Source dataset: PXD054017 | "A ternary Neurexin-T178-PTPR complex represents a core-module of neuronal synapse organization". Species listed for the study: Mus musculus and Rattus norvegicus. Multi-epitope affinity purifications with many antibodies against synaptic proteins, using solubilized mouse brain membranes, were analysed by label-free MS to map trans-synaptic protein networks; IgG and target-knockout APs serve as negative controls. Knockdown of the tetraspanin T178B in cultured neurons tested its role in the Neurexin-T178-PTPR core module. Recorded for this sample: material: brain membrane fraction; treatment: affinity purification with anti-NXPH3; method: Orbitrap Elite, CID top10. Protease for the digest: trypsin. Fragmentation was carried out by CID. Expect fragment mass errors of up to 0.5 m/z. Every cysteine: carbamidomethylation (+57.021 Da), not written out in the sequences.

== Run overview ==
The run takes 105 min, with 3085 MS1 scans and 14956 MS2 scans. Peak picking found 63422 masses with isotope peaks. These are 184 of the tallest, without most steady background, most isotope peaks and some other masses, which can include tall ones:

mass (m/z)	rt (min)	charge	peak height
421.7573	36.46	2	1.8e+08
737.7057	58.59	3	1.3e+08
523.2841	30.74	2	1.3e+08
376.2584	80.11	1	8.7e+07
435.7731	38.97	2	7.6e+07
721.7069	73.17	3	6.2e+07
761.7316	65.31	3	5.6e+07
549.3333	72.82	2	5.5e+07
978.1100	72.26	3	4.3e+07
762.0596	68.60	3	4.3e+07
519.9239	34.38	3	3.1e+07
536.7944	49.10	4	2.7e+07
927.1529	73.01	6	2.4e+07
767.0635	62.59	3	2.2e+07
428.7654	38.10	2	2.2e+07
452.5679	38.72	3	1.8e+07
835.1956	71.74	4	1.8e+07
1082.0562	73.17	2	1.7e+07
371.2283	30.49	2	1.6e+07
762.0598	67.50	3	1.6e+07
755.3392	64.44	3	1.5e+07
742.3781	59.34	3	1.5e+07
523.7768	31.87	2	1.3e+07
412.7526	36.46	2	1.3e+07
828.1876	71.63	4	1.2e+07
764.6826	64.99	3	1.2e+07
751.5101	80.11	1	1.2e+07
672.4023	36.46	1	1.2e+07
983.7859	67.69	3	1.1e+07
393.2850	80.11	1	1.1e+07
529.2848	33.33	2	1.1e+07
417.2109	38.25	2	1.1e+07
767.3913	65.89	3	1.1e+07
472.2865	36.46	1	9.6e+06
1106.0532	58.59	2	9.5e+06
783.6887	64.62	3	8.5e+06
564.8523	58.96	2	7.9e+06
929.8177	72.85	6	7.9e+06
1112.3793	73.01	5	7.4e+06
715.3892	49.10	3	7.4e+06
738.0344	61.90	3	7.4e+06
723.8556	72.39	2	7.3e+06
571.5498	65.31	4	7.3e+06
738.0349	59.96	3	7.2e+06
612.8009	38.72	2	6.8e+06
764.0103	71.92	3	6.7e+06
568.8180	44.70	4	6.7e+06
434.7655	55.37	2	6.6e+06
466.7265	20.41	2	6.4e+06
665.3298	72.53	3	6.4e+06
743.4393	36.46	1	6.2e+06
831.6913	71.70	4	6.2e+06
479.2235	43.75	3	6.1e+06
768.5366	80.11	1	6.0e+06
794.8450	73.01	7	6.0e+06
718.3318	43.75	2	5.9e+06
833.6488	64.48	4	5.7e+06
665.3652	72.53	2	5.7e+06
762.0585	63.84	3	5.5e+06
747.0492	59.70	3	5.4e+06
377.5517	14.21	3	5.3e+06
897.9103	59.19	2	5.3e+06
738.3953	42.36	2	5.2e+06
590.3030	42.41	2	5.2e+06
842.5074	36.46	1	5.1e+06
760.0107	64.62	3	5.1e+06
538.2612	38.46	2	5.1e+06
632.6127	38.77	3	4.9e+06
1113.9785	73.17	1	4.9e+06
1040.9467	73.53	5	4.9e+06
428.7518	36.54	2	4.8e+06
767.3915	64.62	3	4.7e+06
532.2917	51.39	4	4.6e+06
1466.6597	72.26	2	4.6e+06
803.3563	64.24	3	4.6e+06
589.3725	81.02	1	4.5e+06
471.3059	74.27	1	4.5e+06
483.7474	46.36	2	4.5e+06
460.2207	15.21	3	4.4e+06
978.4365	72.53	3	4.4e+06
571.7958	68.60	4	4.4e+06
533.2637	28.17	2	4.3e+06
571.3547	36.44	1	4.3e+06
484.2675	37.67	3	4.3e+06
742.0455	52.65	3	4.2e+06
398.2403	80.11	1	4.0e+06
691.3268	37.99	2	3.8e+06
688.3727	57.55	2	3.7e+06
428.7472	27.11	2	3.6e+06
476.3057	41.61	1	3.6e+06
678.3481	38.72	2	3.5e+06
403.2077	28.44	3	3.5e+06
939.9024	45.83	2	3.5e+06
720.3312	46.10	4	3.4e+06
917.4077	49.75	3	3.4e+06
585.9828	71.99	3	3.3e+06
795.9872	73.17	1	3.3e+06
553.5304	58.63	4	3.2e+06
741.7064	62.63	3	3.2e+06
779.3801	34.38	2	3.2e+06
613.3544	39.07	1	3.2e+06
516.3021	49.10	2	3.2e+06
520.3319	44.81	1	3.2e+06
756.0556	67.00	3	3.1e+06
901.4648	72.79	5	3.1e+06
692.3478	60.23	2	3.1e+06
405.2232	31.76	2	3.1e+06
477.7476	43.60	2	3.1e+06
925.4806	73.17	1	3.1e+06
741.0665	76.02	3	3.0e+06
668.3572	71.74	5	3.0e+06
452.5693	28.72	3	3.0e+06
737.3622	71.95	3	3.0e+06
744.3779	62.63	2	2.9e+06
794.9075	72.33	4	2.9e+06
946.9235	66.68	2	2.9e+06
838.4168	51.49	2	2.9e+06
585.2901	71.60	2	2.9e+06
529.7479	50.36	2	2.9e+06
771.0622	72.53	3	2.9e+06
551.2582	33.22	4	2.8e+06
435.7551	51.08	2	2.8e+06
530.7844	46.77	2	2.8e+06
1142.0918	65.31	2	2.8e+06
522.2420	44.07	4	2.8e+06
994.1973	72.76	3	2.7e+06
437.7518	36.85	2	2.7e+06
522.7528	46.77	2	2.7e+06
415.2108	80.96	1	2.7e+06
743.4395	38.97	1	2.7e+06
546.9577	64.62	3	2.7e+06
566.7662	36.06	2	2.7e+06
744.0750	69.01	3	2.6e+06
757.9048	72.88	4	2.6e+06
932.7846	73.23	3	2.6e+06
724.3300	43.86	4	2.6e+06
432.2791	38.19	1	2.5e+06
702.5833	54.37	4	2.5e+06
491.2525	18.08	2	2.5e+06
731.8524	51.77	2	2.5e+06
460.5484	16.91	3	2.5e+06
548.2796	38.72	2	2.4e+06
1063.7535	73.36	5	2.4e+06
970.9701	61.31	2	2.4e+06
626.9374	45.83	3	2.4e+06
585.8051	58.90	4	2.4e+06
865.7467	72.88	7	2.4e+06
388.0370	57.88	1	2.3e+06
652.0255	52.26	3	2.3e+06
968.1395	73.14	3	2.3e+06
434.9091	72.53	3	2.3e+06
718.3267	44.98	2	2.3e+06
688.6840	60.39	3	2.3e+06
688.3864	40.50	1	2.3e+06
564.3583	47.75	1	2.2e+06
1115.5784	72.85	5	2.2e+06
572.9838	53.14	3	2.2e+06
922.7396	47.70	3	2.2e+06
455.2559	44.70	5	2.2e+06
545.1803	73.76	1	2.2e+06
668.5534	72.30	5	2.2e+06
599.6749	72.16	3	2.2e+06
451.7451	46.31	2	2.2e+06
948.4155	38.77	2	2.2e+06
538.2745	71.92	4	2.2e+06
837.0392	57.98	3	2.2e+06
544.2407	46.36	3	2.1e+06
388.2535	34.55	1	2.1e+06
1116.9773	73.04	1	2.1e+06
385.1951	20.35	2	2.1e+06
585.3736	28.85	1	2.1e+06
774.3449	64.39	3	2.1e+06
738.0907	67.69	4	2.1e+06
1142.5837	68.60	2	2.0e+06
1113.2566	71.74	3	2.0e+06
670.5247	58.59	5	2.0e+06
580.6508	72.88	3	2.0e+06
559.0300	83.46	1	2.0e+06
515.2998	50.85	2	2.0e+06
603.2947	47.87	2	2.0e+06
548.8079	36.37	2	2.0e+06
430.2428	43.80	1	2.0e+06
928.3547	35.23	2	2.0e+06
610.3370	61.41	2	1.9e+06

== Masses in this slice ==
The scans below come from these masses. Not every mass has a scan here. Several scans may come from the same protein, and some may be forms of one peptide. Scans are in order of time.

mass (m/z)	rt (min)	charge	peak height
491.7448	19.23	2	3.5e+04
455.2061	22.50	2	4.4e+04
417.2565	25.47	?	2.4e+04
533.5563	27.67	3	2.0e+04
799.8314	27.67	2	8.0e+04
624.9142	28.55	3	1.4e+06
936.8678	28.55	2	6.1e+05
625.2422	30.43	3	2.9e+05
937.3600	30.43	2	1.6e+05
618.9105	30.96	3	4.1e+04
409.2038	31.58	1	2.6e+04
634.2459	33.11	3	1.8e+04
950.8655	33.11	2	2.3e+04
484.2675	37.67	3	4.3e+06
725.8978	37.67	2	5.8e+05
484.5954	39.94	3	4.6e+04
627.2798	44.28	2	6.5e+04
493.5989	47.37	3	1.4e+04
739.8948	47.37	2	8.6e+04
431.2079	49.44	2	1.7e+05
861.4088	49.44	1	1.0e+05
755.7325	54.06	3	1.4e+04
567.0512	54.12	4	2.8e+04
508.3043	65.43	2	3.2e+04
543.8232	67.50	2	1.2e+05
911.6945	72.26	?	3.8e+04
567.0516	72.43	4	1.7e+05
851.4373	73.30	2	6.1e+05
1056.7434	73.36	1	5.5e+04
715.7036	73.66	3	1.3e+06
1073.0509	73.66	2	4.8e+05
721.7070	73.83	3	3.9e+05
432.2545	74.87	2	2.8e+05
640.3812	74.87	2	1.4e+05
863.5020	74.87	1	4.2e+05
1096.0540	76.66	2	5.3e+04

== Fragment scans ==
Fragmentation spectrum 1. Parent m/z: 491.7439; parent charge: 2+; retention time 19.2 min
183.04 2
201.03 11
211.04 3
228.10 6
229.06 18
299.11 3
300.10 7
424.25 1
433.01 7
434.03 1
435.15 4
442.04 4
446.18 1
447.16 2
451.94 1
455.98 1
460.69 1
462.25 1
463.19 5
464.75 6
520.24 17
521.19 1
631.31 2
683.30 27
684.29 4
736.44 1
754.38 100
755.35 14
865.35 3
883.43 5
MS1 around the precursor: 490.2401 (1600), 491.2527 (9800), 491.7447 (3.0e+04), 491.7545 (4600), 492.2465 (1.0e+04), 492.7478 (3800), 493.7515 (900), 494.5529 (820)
First choice: VQ(+0.98)AYSTAGGK (98%)
Annotation: 201.03 a2 | 211.04 b2-H2O | 229.06 b2 | 300.10 b3 | 435.15 a4 | 442.04 y9++ | 446.18 b4-NH3 | 463.19 b4 | 520.24 y6 | 521.19 y6 M+1 | 683.30 y7 | 684.29 y7 M+1 | 754.38 y8 | 755.35 y8 M+1 | 865.35 y9-H2O | 883.43 y9

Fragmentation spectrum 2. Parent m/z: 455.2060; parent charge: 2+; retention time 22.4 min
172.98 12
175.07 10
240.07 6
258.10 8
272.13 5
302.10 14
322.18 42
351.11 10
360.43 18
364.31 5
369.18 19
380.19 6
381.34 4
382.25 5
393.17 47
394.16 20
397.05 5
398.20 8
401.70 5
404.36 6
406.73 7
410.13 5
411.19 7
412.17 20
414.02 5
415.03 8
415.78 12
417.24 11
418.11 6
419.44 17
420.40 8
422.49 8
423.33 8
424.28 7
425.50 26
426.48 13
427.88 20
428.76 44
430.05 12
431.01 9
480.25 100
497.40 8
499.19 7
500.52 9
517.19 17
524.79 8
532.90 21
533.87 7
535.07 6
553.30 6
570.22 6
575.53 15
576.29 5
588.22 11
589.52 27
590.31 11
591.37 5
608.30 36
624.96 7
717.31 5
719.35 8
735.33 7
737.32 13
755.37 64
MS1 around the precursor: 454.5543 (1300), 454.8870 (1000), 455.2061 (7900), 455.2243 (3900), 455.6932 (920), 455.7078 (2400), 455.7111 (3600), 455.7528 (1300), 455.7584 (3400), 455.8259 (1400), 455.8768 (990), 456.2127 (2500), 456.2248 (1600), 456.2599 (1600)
First choice: GDEQSAFR (99%)
Annotation: 172.98 b2 | 175.07 y1 | 302.10 b3 | 322.18 y2 | 369.18 y6++ | 393.17 y3 | 412.17 b4-H2O | 430.05 b4 | 480.25 y4 | 499.19 b5-H2O | 517.19 b5 | 570.22 b6-H2O | 588.22 b6 | 608.30 y5 | 717.31 b7-H2O | 719.35 y6-H2O | 735.33 b7 | 737.32 y6

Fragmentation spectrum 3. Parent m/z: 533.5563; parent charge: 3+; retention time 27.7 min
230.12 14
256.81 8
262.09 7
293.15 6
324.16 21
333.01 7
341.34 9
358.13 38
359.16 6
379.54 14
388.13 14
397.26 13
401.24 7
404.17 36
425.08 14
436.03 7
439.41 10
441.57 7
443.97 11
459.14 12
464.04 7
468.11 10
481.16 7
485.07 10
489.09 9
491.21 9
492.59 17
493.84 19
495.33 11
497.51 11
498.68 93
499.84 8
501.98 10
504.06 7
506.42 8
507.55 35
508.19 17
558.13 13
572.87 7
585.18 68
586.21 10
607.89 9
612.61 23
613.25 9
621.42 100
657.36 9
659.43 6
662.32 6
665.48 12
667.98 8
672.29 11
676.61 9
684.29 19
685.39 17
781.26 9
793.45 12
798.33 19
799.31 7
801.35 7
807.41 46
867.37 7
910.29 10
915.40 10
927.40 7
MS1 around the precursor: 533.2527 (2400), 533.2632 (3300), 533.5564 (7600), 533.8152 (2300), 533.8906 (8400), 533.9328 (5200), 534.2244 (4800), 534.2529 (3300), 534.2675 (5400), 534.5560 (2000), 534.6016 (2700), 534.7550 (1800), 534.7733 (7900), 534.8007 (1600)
First choice: TQQPGCENVCYDK (99%)
Annotation: 230.12 b2 | 262.09 y2 | 293.15 y4++ | 358.13 b3 | 359.16 b3 M+1 | 401.24 b7++ | 425.08 y3 | 464.04 y7++ | 498.68 b9-H2O++ | 507.55 b9++ | 572.87 y9++ | 585.18 y4 | 586.21 y4 M+1 | 621.42 y10++ | 672.29 b6 | 684.29 y5 | 781.26 y6-NH3 | 798.33 y6 | 799.31 y6 M+1 | 801.35 b7 | 910.29 y7-NH3 | 915.40 b8 | 927.40 y7

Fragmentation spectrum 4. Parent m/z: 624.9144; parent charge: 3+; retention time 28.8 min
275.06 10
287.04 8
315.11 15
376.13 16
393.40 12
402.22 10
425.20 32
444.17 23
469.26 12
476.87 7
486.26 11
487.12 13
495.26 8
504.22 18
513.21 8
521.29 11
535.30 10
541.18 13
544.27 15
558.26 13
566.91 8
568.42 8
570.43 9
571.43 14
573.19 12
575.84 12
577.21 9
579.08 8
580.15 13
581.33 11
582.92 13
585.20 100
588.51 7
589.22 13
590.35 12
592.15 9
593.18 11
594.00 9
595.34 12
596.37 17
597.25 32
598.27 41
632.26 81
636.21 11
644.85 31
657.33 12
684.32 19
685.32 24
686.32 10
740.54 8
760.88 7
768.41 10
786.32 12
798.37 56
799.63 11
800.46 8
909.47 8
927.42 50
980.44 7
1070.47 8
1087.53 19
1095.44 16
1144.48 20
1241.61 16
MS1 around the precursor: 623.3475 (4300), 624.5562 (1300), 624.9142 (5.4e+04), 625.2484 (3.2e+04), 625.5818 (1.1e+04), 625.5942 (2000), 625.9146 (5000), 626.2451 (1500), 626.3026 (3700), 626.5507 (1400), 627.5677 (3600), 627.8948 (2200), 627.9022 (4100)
Relative to scan 3, the neutral mass is about 274.07 Da heavier. The peaks in common include scan 3's y3, y4, y5, y6 and y7. Moved by the same mass, divided by the ion's charge: scan 3's b2 to 504.22 (b4 here), b3 to 632.26 (b5 here), b9++ to 644.85 (b11++ here).
First choice: CNTQQPGCENVCYDK (99%)
Annotation: 275.06 b2 | 376.13 b3 | 425.20 y3 | 486.26 b4-H2O | 504.22 b4 | 544.27 y8++ | 585.20 y4 | 595.34 b10++ | 632.26 b5 | 644.85 b11++ | 684.32 y5 | 685.32 y11++ | 786.32 b7 | 798.37 y6 | 909.47 y7-H2O | 927.42 y7 | 1087.53 y8 | 1144.48 y9 | 1241.61 y10

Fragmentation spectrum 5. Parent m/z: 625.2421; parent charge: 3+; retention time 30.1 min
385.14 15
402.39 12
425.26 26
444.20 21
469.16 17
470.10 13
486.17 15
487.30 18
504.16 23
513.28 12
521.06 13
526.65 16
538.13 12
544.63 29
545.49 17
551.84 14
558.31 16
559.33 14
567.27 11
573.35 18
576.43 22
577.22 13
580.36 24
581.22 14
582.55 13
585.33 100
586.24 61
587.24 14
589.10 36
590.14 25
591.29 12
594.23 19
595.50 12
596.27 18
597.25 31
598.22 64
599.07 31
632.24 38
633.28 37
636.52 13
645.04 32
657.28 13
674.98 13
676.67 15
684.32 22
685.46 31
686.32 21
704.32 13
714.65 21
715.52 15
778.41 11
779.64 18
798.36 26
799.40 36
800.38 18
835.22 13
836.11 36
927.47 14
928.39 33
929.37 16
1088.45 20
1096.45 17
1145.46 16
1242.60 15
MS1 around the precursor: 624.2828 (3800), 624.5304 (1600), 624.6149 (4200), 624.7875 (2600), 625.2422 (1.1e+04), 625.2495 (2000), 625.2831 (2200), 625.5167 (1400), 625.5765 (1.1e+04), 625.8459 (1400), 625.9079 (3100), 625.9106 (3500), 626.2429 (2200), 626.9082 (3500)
Against scan 4, the neutral mass is about 0.98 Da heavier. Recurring here: that scan's b4, b5, b11++, y3, y4 and y5.
First choice: CNTQQPGCEN(+0.98)VCYDK (98%)
Annotation: 425.26 y3 | 486.17 b4-H2O | 504.16 b4 | 567.27 y4-H2O | 573.35 y9++ | 585.33 y4 | 632.24 b5 | 645.04 b11++ | 684.32 y5 | 799.40 y6 | 928.39 y7 | 929.37 y7 M+1 | 1088.45 y8 | 1145.46 y9 | 1242.60 y10

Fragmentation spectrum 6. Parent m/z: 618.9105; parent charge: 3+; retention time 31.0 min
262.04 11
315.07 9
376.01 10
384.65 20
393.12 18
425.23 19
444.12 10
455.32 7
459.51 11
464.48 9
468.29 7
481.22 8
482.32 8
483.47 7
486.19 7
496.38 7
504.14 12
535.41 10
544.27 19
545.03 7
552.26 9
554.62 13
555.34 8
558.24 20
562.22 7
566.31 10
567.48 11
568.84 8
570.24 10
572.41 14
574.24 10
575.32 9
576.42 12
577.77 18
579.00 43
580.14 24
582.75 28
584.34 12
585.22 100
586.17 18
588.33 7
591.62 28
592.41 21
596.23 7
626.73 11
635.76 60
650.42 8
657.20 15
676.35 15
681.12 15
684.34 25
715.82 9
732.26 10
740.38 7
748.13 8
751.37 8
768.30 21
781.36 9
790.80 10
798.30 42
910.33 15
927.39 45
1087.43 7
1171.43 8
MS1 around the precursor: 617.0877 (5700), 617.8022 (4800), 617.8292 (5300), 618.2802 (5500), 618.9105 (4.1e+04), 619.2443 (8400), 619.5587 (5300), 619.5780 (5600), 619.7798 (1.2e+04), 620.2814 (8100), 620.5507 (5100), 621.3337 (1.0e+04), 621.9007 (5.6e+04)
First choice: none found

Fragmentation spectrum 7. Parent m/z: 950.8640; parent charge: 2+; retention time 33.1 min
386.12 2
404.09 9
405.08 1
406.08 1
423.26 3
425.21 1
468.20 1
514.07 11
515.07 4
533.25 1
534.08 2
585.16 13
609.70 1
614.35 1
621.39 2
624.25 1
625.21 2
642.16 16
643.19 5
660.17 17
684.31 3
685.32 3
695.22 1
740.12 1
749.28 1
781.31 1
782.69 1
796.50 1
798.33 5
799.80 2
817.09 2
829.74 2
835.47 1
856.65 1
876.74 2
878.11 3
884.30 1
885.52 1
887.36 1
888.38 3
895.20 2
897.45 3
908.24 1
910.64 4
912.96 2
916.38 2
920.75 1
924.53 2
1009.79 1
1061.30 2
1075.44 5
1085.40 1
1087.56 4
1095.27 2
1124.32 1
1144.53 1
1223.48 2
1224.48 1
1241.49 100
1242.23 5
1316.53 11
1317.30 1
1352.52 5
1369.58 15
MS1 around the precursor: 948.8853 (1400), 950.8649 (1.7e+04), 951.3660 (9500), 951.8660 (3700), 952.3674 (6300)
Against scan 4, the neutral mass is about 27.99 Da heavier. The peaks in common include that scan's y4, y5, y6, y8 and y10. Moved by the same mass: scan 4's b3 to 404.09, b5 to 660.17.
First choice: (+27.99)-CNTQQPGCENVCYDK (85%)
Annotation: 386.12 b3-H2O | 404.09 b3 | 405.08 b3 M+1 | 514.07 b4-H2O | 585.16 y4 | 642.16 b5-H2O | 660.17 b5 | 684.31 y5 | 798.33 y6 | 799.80 y13++ | 1075.44 a9 | 1087.56 y8 | 1241.49 y10 | 1316.53 b11 | 1352.52 y11-NH3 | 1369.58 y11

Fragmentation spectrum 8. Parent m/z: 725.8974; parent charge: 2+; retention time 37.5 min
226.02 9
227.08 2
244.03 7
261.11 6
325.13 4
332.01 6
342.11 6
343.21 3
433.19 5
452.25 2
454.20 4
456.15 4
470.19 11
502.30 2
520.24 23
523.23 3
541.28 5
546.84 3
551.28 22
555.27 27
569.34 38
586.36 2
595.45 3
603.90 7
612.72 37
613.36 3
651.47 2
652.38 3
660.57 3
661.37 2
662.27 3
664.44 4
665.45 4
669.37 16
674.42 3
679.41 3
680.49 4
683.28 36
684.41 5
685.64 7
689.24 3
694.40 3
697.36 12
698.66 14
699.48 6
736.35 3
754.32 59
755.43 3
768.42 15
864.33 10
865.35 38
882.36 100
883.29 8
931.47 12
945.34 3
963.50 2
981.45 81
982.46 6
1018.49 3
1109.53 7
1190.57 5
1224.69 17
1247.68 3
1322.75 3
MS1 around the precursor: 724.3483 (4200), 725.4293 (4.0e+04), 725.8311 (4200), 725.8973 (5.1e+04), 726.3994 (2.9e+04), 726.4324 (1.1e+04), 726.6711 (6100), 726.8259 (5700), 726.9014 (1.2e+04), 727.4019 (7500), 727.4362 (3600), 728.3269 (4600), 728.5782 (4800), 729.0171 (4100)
Relative to scan 1, the neutral mass is about 468.31 Da heavier. Shared peaks include scan 1's y6, y7 and y8. Shifted by that mass: that scan's b2 to 697.36 (b6 here), b3 to 768.42 (b7 here), b4 to 931.47 (b8 here).
First choice: LLDKVQAYSTAGGK (99%)
Annotation: 227.08 b2 | 244.03 y3-NH3 | 261.11 y3 | 325.13 b3-NH3 | 332.01 y4 | 342.11 b3 | 433.19 y5 | 452.25 b4-H2O | 470.19 b4 | 502.30 y6-H2O | 520.24 y6 | 541.28 a5 | 551.28 b5-H2O | 555.27 y11++ | 569.34 b5 | 612.72 y12++ | 669.37 a6 or y13++ | 679.41 b6-H2O | 680.49 b6-NH3 | 683.28 y7 | 684.41 y7 M+1 | 697.36 b6 | 736.35 y8-H2O | 754.32 y8 | 755.43 y8 M+1 | 768.42 b7 | 864.33 y9-H2O | 865.35 y9-NH3 | 882.36 y9 | 883.29 y9 M+1 | 931.47 b8 | 963.50 y10-H2O | 981.45 y10 | 982.46 y10 M+1 | 1018.49 b9 | 1109.53 y11 | 1190.57 b11 | 1224.69 y12 | 1247.68 b12

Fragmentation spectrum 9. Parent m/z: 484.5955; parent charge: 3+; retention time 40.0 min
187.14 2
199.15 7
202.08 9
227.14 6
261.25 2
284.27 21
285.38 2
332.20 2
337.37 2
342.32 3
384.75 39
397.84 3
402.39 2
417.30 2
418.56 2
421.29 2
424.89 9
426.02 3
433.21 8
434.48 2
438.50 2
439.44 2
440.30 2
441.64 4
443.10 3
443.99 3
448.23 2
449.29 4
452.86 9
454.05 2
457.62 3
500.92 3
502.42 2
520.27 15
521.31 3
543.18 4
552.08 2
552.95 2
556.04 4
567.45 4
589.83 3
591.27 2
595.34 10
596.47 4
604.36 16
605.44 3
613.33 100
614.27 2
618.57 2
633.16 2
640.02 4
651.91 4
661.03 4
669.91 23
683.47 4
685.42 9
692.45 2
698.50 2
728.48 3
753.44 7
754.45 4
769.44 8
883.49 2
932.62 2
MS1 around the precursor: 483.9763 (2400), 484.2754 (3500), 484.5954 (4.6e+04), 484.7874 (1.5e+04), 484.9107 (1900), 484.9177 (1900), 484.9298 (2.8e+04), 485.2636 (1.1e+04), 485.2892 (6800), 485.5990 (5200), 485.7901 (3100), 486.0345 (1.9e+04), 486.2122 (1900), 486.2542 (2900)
Compared with scan 8, this peptide measures about 0.98 Da heavier. Shared peaks include scan 8's b2, y5, y6 and y7.
First choice: LLDKVQ(+0.98)AYSTAGGK (95%)
Annotation: 199.15 a2 | 227.14 b2 | 384.75 b7++ | 433.21 y5 | 520.27 y6 | 521.31 y6 M+1 | 604.36 y12-H2O++ | 613.33 y12++ | 669.91 y13++ | 683.47 y7 | 769.44 b7 | 932.62 b8

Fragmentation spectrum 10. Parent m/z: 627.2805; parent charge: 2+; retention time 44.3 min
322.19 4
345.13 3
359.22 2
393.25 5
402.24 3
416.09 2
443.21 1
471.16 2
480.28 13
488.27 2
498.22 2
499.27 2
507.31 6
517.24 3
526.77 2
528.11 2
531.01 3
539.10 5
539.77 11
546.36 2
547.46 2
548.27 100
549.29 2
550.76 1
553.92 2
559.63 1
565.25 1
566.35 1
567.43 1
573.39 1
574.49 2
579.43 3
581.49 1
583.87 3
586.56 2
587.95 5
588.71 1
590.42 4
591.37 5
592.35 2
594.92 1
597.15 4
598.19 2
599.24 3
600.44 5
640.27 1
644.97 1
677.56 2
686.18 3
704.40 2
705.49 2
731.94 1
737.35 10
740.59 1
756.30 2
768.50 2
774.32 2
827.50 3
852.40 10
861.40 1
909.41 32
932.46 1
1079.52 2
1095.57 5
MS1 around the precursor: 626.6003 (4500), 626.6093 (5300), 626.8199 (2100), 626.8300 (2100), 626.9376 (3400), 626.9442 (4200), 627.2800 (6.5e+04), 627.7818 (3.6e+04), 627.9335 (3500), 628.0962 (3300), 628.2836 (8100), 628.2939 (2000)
Relative to scan 2, the neutral mass is about 344.15 Da heavier. Recurring here: scan 2's y2, y3, y4 and y6. Moved by the same mass: scan 2's b2 to 517.24 (b5 here), b4 to 774.32 (b7 here).
First choice: SAWGDEQSAFR (99%)
Annotation: 322.19 y2 | 345.13 b3 | 393.25 y3 | 402.24 b4 | 480.28 y4 | 517.24 b5 | 548.27 y9++ | 583.87 y10++ | 590.42 y5-H2O | 591.37 y5-NH3 | 592.35 y5-NH3 M+1 | 737.35 y6 | 774.32 b7 | 852.40 y7 | 909.41 y8 | 1095.57 y9

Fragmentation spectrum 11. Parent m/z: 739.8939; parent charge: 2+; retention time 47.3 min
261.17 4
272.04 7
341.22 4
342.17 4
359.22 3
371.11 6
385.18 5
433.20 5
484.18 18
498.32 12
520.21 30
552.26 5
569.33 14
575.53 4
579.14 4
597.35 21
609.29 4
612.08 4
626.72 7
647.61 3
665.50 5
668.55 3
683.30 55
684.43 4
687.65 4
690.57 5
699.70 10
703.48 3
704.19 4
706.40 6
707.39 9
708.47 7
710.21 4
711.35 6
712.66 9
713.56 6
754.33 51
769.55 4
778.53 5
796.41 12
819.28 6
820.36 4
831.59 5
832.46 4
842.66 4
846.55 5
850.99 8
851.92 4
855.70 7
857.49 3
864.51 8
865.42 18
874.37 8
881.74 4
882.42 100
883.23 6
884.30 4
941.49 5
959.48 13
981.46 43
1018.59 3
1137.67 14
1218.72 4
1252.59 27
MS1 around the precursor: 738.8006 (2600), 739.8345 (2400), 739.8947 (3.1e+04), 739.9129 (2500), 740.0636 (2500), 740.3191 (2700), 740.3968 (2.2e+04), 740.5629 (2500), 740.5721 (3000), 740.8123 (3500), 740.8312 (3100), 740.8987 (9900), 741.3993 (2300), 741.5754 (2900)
Relative to scan 8, this peptide measures about 27.99 Da heavier. Shared peaks include scan 8's b3, y3, y5, y6, y7, y8, y9 and y10. Shifted by that mass: that scan's b4 to 498.32, b5 to 597.35, b7 to 796.41, b8 to 959.48, b11 to 1218.72.
First choice: LLDK(+27.99)VQAYSTAGGK (90%)
Annotation: 261.17 y3 | 342.17 b3 | 433.20 y5 | 498.32 b4 | 520.21 y6 | 569.33 a5 or y11++ | 597.35 b5 | 683.30 y7 | 684.43 y7 M+1 | 707.39 b6-H2O | 754.33 y8 | 796.41 b7 | 865.42 y9-NH3 | 882.42 y9 | 883.23 y9 M+1 | 941.49 b8-H2O | 959.48 b8 | 981.46 y10 | 1137.67 y11 | 1218.72 b11 | 1252.59 y12

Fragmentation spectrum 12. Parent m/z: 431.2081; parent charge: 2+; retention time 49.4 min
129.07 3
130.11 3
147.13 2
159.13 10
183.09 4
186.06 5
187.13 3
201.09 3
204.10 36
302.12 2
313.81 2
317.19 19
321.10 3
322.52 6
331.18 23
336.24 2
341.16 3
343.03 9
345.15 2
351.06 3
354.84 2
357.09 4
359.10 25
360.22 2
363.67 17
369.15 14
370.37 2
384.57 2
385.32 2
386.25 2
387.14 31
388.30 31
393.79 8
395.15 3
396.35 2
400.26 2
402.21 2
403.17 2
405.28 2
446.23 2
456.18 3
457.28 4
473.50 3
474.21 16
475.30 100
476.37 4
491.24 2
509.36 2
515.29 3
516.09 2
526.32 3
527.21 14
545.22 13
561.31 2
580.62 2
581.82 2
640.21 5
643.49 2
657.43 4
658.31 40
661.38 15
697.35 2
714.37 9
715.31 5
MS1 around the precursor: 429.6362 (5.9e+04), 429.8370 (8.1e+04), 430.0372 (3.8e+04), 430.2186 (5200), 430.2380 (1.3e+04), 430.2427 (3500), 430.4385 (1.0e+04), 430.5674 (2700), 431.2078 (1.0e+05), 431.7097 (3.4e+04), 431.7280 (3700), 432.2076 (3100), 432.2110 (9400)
First choice: (+27.99)-GDWSALGK (90%)
Annotation: 129.07 y1-H2O | 147.13 y1 | 159.13 immonium W | 183.09 b2-H2O | 201.09 b2 | 204.10 y2 | 317.19 y3 | 331.18 y6++ | 359.10 a3 | 369.15 b3-H2O | 387.14 b3 | 388.30 y4 | 446.23 a4 | 456.18 b4-H2O | 457.28 y5-H2O | 474.21 b4 | 475.30 y5 | 476.37 y5 M+1 | 527.21 b5-H2O | 545.22 b5 | 640.21 b6-H2O | 658.31 b6 | 661.38 y6 | 697.35 b7-H2O

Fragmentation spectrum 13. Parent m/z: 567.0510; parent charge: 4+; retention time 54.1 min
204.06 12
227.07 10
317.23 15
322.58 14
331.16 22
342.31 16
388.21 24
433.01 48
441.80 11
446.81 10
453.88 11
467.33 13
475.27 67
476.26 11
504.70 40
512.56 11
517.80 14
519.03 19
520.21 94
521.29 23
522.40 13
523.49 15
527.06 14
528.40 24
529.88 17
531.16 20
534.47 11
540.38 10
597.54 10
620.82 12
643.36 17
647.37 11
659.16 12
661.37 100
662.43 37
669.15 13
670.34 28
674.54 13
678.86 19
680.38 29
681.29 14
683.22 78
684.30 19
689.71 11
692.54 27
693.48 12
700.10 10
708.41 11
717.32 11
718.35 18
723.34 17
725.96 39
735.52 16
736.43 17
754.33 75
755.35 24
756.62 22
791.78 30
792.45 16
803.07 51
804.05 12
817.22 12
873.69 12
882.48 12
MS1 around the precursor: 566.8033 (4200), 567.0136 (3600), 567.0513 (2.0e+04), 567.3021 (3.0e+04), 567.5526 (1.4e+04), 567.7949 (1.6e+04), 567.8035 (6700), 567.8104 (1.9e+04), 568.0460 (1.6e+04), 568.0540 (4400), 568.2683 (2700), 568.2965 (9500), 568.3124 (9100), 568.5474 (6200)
Against scan 8, the neutral mass is about 814.39 Da heavier. The peaks in common include scan 8's y5, y6, y7, y8 and y9.
First choice: GDWSALGKLLDKVQAYSTAGGK (99%)
Annotation: 204.06 y2 | 331.16 a3 | 433.01 y5 | 504.70 b14+++ | 520.21 y6 | 521.29 y6 M+1 | 683.22 y7 | 684.30 y7 M+1 | 692.54 b13++ | 725.96 y14++ | 754.33 y8 | 755.35 y8 M+1 | 756.62 b14++ | 791.78 b15++ | 873.69 b16++ | 882.48 y9

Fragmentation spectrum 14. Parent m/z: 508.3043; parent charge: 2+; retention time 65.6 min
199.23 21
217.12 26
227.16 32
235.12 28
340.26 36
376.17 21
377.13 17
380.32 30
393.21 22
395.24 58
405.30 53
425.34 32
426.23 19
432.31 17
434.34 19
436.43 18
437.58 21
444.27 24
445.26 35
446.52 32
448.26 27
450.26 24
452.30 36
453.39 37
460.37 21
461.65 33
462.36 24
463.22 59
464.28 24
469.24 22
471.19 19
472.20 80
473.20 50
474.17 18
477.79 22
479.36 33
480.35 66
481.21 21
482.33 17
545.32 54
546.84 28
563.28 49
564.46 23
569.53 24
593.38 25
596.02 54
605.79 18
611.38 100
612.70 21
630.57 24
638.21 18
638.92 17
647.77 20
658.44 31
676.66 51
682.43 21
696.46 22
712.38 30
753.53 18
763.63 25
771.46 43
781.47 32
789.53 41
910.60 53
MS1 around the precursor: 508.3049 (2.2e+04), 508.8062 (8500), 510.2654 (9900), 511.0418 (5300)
First choice: ILLLGTAVES (99%)
Annotation: 199.23 a2 | 217.12 y2-H2O | 227.16 b2 | 235.12 y2 | 340.26 b3 | 405.30 y4 | 453.39 b4 | 563.28 y6 | 564.46 y6 M+1 | 593.38 b6-H2O | 611.38 b6 | 676.66 y7 | 682.43 b7 | 763.63 b8-H2O | 781.47 b8 | 789.53 y8 | 910.60 b9

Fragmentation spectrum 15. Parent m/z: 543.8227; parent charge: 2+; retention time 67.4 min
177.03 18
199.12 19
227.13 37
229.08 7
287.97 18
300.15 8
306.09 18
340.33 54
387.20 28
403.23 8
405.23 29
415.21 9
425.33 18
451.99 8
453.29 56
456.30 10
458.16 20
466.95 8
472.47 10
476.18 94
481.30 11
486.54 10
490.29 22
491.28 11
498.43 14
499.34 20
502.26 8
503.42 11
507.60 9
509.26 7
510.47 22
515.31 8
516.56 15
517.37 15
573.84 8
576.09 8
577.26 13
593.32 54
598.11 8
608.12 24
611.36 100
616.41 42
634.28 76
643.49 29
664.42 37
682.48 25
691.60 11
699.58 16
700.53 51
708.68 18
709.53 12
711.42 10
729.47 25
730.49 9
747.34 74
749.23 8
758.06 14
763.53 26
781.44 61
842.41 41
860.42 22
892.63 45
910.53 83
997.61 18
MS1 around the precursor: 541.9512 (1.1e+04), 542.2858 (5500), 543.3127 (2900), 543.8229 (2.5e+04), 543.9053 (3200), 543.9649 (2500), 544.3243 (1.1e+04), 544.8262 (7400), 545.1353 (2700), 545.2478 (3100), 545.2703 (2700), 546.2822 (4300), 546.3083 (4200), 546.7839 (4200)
Relative to scan 14, this peptide measures about 71.04 Da heavier. Recurring here: that scan's b2, b3, b4, b6, b7, b8 and b9. Shifted by that mass: scan 14's y2 to 306.09 (y3 here), y4 to 476.18 (y5 here), y6 to 634.28 (y7 here), y7 to 747.34 (y8 here), y8 to 860.42 (y9 here).
First choice: ILLLGTAVESA (99%)
Annotation: 177.03 y2 | 199.12 a2 | 227.13 b2 | 306.09 y3 | 340.33 b3 | 405.23 y4 | 425.33 a4 | 453.29 b4 | 458.16 y5-H2O | 476.18 y5 | 510.47 b5 | 577.26 y6 | 593.32 b6-H2O | 611.36 b6 | 634.28 y7 | 664.42 b7-H2O | 682.48 b7 | 747.34 y8 | 763.53 b8-H2O | 781.44 b8 | 860.42 y9 | 910.53 b9 | 997.61 b10

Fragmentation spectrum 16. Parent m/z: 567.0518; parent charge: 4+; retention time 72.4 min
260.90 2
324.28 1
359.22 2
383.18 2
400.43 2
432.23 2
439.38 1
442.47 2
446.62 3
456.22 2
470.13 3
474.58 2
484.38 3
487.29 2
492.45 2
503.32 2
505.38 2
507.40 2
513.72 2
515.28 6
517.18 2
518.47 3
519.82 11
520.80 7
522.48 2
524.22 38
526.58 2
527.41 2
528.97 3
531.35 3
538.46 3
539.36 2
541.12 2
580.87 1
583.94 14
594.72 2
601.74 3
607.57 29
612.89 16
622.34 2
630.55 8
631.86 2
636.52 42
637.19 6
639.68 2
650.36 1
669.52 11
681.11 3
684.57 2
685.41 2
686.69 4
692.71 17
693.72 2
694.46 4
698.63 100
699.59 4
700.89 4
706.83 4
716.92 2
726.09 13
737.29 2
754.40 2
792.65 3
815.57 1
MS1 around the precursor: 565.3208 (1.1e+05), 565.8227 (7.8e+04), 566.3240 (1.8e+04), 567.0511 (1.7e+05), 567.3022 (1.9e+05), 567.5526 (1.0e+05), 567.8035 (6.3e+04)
First choice: GDWSALGKLLDKVQAYSTAGGK (99%)
Annotation: 517.18 b5 | 583.94 y17+++ | 607.57 y18+++ | 612.89 y12++ | 636.52 y19+++ | 669.52 y13++ | 692.71 b13++ or y20-H2O+++ | 698.63 y20+++ | 726.09 y14++

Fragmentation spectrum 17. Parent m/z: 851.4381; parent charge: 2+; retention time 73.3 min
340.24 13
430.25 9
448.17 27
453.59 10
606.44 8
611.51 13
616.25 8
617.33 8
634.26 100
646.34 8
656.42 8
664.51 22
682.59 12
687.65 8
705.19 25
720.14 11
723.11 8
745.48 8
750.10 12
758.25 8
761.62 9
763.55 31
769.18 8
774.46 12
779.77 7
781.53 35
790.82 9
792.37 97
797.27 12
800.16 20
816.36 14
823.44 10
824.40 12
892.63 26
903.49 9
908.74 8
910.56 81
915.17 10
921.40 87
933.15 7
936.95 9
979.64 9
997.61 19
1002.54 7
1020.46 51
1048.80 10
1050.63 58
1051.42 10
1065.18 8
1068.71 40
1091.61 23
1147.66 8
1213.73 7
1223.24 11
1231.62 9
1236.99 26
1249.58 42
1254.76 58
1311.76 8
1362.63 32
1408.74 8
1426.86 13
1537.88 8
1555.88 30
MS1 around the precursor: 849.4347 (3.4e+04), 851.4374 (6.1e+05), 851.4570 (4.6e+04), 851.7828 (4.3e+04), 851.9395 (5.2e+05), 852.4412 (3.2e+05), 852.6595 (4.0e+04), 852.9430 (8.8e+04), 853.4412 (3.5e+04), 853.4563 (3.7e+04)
Relative to scan 15, this peptide measures about 615.23 Da heavier. Shared peaks include scan 15's b3, b6, b7, b8, b9 and b10. Shifted by that mass: scan 15's b4 to 1068.71 (b11 here), y2 to 792.37 (y7 here), y3 to 921.40 (y8 here), y4 to 1020.46 (y9 here), y5 to 1091.61 (y10 here).
First choice: ILLLGTAVESAWGDEQ (99%)
Annotation: 340.24 b3 | 430.25 y4-H2O | 448.17 y4 | 611.51 b6 | 616.25 y5-H2O | 634.26 y5 | 664.51 b7-H2O | 682.59 b7 | 705.19 y6 | 763.55 b8-H2O | 781.53 b8 | 792.37 y7 | 892.63 b9-H2O | 910.56 b9 | 921.40 y8 | 979.64 b10-H2O | 997.61 b10 | 1002.54 y9-H2O | 1020.46 y9 | 1050.63 b11-H2O | 1068.71 b11 | 1091.61 y10 | 1231.62 y12-H2O | 1249.58 y12 | 1254.76 b12 | 1311.76 b13 | 1362.63 y13 | 1408.74 b14-H2O | 1426.86 b14 | 1537.88 b15-H2O | 1555.88 b15

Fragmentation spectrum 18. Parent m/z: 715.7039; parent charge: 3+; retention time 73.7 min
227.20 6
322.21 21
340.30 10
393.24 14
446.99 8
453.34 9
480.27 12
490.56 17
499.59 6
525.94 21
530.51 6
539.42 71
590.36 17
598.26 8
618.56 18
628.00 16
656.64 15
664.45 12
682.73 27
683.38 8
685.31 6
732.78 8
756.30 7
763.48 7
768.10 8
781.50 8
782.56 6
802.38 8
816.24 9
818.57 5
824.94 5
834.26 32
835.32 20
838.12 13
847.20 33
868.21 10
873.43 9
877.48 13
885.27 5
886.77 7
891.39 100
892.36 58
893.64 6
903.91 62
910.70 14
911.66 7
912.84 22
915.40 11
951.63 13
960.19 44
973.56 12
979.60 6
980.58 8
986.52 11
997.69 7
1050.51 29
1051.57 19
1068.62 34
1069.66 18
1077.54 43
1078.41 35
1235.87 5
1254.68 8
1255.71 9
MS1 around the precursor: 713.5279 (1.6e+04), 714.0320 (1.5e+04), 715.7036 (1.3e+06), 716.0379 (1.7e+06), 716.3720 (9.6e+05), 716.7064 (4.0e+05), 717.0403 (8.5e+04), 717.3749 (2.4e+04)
First choice: ILLLGTAVESAWGDE(-18.01)QSAFR (40%); or ILLLGTAVESAWGD(-18.01)EQSAFR (35%); or ILLLGTAVESAWGDEQS(-18.01)AFR (10%)
The doubt is over which residue is modified.
Annotation under the best match: 227.20 b2 | 322.21 y2 | 340.30 b3 | 393.24 y3 | 453.34 b4 | 480.27 y4 | 490.56 b10-H2O++ | 499.59 b10++ | 525.94 b11-H2O++ | 539.42 y9++ | 590.36 y5-H2O | 618.56 y11++ | 628.00 b12++ | 656.64 b13++ | 664.45 b7-H2O | 682.73 y12++ | 763.48 b8-H2O | 768.10 y14++ | 781.50 b8 | 818.57 y15++ | 834.26 y7 | 835.32 y7 M+1 | 838.12 y16-H2O++ | 847.20 y16++ | 868.21 b17-H2O++ | 873.43 y8-H2O | 891.39 y8 | 892.36 y8 M+1 | 903.91 y17++ | 910.70 b9 | 911.66 b9 M+1 | 912.84 b18++ | 960.19 y18++ | 979.60 b10-H2O | 997.69 b10 | 1068.62 b11 | 1069.66 b11 M+1 | 1077.54 y9 | 1078.41 y9 M+1 | 1254.68 b12

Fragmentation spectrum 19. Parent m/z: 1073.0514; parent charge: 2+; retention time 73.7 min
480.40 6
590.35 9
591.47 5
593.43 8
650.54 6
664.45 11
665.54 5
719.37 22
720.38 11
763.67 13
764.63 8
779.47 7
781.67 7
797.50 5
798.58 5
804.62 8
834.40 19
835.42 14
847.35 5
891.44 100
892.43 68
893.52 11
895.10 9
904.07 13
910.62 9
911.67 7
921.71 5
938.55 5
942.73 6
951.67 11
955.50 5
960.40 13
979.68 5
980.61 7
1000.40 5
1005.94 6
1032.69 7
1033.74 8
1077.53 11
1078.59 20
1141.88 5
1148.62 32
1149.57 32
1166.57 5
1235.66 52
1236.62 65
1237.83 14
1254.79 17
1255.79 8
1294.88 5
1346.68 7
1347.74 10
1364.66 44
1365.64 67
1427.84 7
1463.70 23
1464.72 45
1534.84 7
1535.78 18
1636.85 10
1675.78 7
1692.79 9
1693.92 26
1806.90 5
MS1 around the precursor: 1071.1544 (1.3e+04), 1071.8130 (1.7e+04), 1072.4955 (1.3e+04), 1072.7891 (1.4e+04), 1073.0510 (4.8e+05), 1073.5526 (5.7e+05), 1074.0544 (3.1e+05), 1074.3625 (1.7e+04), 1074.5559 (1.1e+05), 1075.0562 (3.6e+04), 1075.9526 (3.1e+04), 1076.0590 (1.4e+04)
First choice: ILLLGTAVESAWGDE(-18.01)QSAFR (50%); or ILLLGTAVESAWGDEQS(-18.01)AFR (25%); or ILLLGTAVESAWGD(-18.01)EQSAFR (15%)
The doubt is over which residue is modified.
Annotation under the best match: 480.40 y4 | 590.35 y5-H2O | 593.43 b6-H2O | 664.45 b7-H2O | 665.54 b7-H2O M+1 | 719.37 y6 | 720.38 y6 M+1 | 763.67 b8-H2O | 764.63 b8-H2O M+1 | 781.67 b8 | 834.40 y7 | 891.44 y8 | 892.43 y8 M+1 | 910.62 b9 | 960.40 y18++ | 979.68 b10-H2O | 980.61 b10-NH3 | 1077.53 y9 | 1148.62 y10 | 1235.66 y11 | 1254.79 b12 | 1255.79 b12 M+1 | 1346.68 y12-H2O | 1364.66 y12 | 1463.70 y13 | 1534.84 y14 | 1675.78 y16-NH3 | 1692.79 y16 | 1806.90 b18-NH3

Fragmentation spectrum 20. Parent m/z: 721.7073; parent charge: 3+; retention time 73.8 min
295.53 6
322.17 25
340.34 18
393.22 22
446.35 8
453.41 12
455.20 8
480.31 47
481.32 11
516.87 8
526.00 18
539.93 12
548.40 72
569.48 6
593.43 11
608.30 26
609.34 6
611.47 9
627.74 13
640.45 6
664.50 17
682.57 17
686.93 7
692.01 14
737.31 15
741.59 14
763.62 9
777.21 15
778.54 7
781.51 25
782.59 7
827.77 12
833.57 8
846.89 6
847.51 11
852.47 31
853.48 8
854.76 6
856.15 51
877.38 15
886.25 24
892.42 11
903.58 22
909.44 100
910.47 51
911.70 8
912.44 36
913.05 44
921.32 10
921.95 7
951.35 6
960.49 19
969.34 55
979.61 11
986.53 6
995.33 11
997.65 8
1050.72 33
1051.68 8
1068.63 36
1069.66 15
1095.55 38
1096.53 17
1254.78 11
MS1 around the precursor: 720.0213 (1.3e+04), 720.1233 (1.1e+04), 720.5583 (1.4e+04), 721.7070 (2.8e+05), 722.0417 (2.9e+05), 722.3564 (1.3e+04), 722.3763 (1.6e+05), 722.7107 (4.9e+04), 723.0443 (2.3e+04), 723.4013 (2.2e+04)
Compared with scan 17, this peptide measures about 461.24 Da heavier. The peaks in common include that scan's b3, b6, b7, b8, b10, b11 and b12. Moved by the same mass: that scan's y4 to 909.44 (y8 here), y5 to 1095.55 (y9 here).
First choice: ILLLGTAVESAWGDEQSAFR (99%)
Annotation: 322.17 y2 | 340.34 b3 | 393.22 y3 | 453.41 b4 | 455.20 y8++ | 480.31 y4 | 481.32 y4 M+1 | 526.00 b11-H2O++ | 548.40 y9++ | 593.43 b6-H2O | 608.30 y5 | 609.34 y5 M+1 | 611.47 b6 | 627.74 b12++ or y11++ | 664.50 b7-H2O | 682.57 b7 | 692.01 y12++ | 737.31 y6 | 741.59 y13++ | 763.62 b8-H2O | 777.21 y14++ | 778.54 b15++ | 781.51 b8 | 782.59 b8 M+1 | 827.77 y15++ | 833.57 b16-H2O++ | 846.89 y16-H2O++ | 852.47 y7 | 853.48 y7 M+1 | 856.15 y16++ | 886.25 b17++ | 892.42 y8-NH3 | 903.58 y17-H2O++ | 909.44 y8 | 910.47 y8 M+1 | 912.44 y17++ | 921.95 b18++ | 969.34 y18++ | 979.61 b10-H2O | 995.33 b19++ | 997.65 b10 | 1068.63 b11 | 1069.66 b11 M+1 | 1095.55 y9 | 1096.53 y9 M+1 | 1254.78 b12

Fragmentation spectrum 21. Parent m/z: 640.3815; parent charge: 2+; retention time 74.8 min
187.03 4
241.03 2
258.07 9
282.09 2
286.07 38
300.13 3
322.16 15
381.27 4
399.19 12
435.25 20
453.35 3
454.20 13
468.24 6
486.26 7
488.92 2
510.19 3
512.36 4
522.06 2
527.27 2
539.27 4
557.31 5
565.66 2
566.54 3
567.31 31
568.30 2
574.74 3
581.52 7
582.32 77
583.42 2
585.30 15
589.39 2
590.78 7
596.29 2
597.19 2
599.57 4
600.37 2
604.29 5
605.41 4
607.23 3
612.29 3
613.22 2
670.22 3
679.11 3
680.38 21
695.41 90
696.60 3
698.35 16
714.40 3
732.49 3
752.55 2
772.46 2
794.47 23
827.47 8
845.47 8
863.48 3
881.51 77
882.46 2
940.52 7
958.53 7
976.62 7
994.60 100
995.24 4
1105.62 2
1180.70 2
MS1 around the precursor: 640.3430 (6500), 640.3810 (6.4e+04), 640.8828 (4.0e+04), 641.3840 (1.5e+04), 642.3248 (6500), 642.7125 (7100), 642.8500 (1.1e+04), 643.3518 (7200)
First choice: VWLSVLFIFR (85%); or VWLSVIFIFR (10%)
Leucine and isoleucine cannot be told apart here.
Annotation under the best match: 258.07 a2 | 286.07 b2 | 322.16 y2 | 381.27 b3-H2O | 399.19 b3 | 435.25 y3 | 468.24 b4-H2O | 486.26 b4 | 557.31 a5 | 567.31 b5-H2O | 568.30 b5-H2O M+1 | 582.32 y4 | 583.42 y4 M+1 | 585.30 b5 | 590.78 y9++ | 680.38 b6-H2O | 695.41 y5 | 696.60 y5 M+1 | 698.35 b6 | 794.47 y6 | 827.47 b7-H2O | 845.47 b7 | 863.48 y7-H2O | 881.51 y7 | 882.46 y7 M+1 | 940.52 b8-H2O | 958.53 b8 | 976.62 y8-H2O | 994.60 y8 | 1105.62 b9 | 1180.70 y9

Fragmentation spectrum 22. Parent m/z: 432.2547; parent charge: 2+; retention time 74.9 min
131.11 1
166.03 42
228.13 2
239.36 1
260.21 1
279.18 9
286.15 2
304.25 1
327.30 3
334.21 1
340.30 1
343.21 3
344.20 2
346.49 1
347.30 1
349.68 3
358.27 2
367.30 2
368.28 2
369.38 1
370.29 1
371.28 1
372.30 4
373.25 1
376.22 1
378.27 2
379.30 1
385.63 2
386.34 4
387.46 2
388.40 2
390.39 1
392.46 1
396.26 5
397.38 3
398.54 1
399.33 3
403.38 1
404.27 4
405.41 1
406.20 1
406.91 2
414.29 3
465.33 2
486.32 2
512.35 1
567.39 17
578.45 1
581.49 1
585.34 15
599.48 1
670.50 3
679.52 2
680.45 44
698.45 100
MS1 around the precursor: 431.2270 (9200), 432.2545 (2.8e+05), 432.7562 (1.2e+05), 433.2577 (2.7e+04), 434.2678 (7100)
Against scan 21, this peptide measures about 416.25 Da lighter. The two peak together, so the shorter may have broken off the longer in the ion source. The peaks in common include that scan's b2, b3, b5 and b6. Shifted by that mass: that scan's y4 to 166.03 (y1 here), y5 to 279.18 (y2 here), y7 to 465.33 (y4 here).
First choice: VWLSVLF (98%)
Annotation: 166.03 y1 | 279.18 y2 | 286.15 b2 | 399.33 b3 | 465.33 y4 | 567.39 b5-H2O | 585.34 b5 | 670.50 a6 | 680.45 b6-H2O | 698.45 b6

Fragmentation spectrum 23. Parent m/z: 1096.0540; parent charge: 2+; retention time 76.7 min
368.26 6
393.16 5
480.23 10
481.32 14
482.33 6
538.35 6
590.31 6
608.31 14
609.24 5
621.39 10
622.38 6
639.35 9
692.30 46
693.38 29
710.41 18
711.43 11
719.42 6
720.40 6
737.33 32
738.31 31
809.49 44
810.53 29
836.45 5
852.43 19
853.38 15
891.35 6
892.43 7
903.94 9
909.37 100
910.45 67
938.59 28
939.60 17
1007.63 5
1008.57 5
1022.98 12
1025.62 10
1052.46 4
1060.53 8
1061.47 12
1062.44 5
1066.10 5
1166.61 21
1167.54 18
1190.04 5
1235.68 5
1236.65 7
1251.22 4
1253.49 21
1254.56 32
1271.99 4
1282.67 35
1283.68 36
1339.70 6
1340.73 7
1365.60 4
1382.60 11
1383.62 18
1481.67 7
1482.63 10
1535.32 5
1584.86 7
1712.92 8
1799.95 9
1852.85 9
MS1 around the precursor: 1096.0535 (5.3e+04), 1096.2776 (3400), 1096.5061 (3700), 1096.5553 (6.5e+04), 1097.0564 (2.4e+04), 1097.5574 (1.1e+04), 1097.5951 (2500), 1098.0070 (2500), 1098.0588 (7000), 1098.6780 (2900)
Relative to scan 20, this peptide measures about 27.99 Da heavier. Shared peaks include that scan's y3, y4, y5, y6, y7 and y8. Shifted by that mass: that scan's b3 to 368.26, b4 to 481.32, b6 to 639.35, b7 to 710.41, b8 to 809.49.
First choice: (+27.99)-ILLLGTAVESAWGDEQSAFR (90%)
Annotation: 368.26 b3 | 393.16 y3 | 480.23 y4 | 481.32 b4 | 482.33 b4 M+1 | 538.35 b5 | 590.31 y5-H2O | 608.31 y5 | 609.24 y5 M+1 | 621.39 b6-H2O | 639.35 b6 | 710.41 b7 | 719.42 y6-H2O | 737.33 y6 | 809.49 b8 | 810.53 b8 M+1 | 852.43 y7 | 891.35 y8-H2O | 892.43 y8-NH3 | 909.37 y8 | 910.45 y8 M+1 | 938.59 b9 | 939.60 b9 M+1 | 1007.63 b10-H2O | 1025.62 b10 or y19++ | 1166.61 y10 | 1167.54 y10 M+1 | 1236.65 y11-NH3 | 1253.49 y11 | 1282.67 b12 | 1339.70 b13 | 1365.60 y12-NH3 | 1382.60 y12 | 1481.67 y13 | 1852.85 b18-NH3

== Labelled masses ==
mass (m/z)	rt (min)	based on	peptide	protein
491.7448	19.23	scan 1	VQ(+0.98)AYSTAGGK	Gja1
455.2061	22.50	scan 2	GDEQSAFR	Gja1
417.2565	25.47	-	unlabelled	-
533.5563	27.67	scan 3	TQQPGCENVCYDK	Gja1
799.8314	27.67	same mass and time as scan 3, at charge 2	TQQPGCENVCYDK	Gja1
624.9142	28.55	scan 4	CNTQQPGCENVCYDK	Gja1
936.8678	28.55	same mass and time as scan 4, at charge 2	CNTQQPGCENVCYDK	Gja1
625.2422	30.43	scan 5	CNTQQPGCEN(+0.98)VCYDK	Gja1
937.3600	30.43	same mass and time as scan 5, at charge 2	CNTQQPGCEN(+0.98)VCYDK	Gja1
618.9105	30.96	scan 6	unlabelled	-
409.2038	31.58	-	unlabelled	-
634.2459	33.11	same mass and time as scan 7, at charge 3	(+27.99)-CNTQQPGCENVCYDK	Gja1
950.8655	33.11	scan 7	(+27.99)-CNTQQPGCENVCYDK	Gja1
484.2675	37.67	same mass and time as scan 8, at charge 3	LLDKVQAYSTAGGK	Gja1
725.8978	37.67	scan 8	LLDKVQAYSTAGGK	Gja1
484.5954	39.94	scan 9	LLDKVQ(+0.98)AYSTAGGK	Gja1
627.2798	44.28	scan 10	SAWGDEQSAFR	Gja1
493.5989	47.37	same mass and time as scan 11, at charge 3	LLDK(+27.99)VQAYSTAGGK	Gja1
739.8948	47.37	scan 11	LLDK(+27.99)VQAYSTAGGK	Gja1
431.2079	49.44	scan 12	(+27.99)-GDWSALGK	Gja1
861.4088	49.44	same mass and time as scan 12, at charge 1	(+27.99)-GDWSALGK	Gja1
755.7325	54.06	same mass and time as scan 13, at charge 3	GDWSALGKLLDKVQAYSTAGGK	Gja1
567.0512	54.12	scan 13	GDWSALGKLLDKVQAYSTAGGK	Gja1
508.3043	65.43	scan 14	ILLLGTAVES	Gja1
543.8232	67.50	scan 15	ILLLGTAVESA	Gja1
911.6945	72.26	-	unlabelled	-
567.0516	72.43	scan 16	GDWSALGKLLDKVQAYSTAGGK	Gja1
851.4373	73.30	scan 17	ILLLGTAVESAWGDEQ	Gja1
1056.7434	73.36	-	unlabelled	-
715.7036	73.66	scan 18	ILLLGTAVESAWGDE(-18.01)QSAFR (site uncertain)	Gja1
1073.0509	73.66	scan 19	ILLLGTAVESAWGDE(-18.01)QSAFR (site uncertain)	Gja1
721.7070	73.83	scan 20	ILLLGTAVESAWGDEQSAFR	Gja1
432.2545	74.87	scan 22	VWLSVLF	Gja1 (or a close relative)
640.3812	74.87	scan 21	VWLSVLFIFR	Gja1 (or a close relative)
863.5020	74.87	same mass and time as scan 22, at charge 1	VWLSVLF	Gja1 (or a close relative)
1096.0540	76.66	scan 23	(+27.99)-ILLLGTAVESAWGDEQSAFR	Gja1

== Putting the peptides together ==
- Scans 1, 2, 3, 4, 5, 7, 8, 9, 10, 11, 12, 13, 14, 15, 16, 17, 18, 19, 20, 21, 22 and 23: 14 peptides of Gap junction alpha-1 protein (Gja1, P23242). These scans cover residues 2-68 of its 382 residues. 2 of the peptides could also come from a close relative.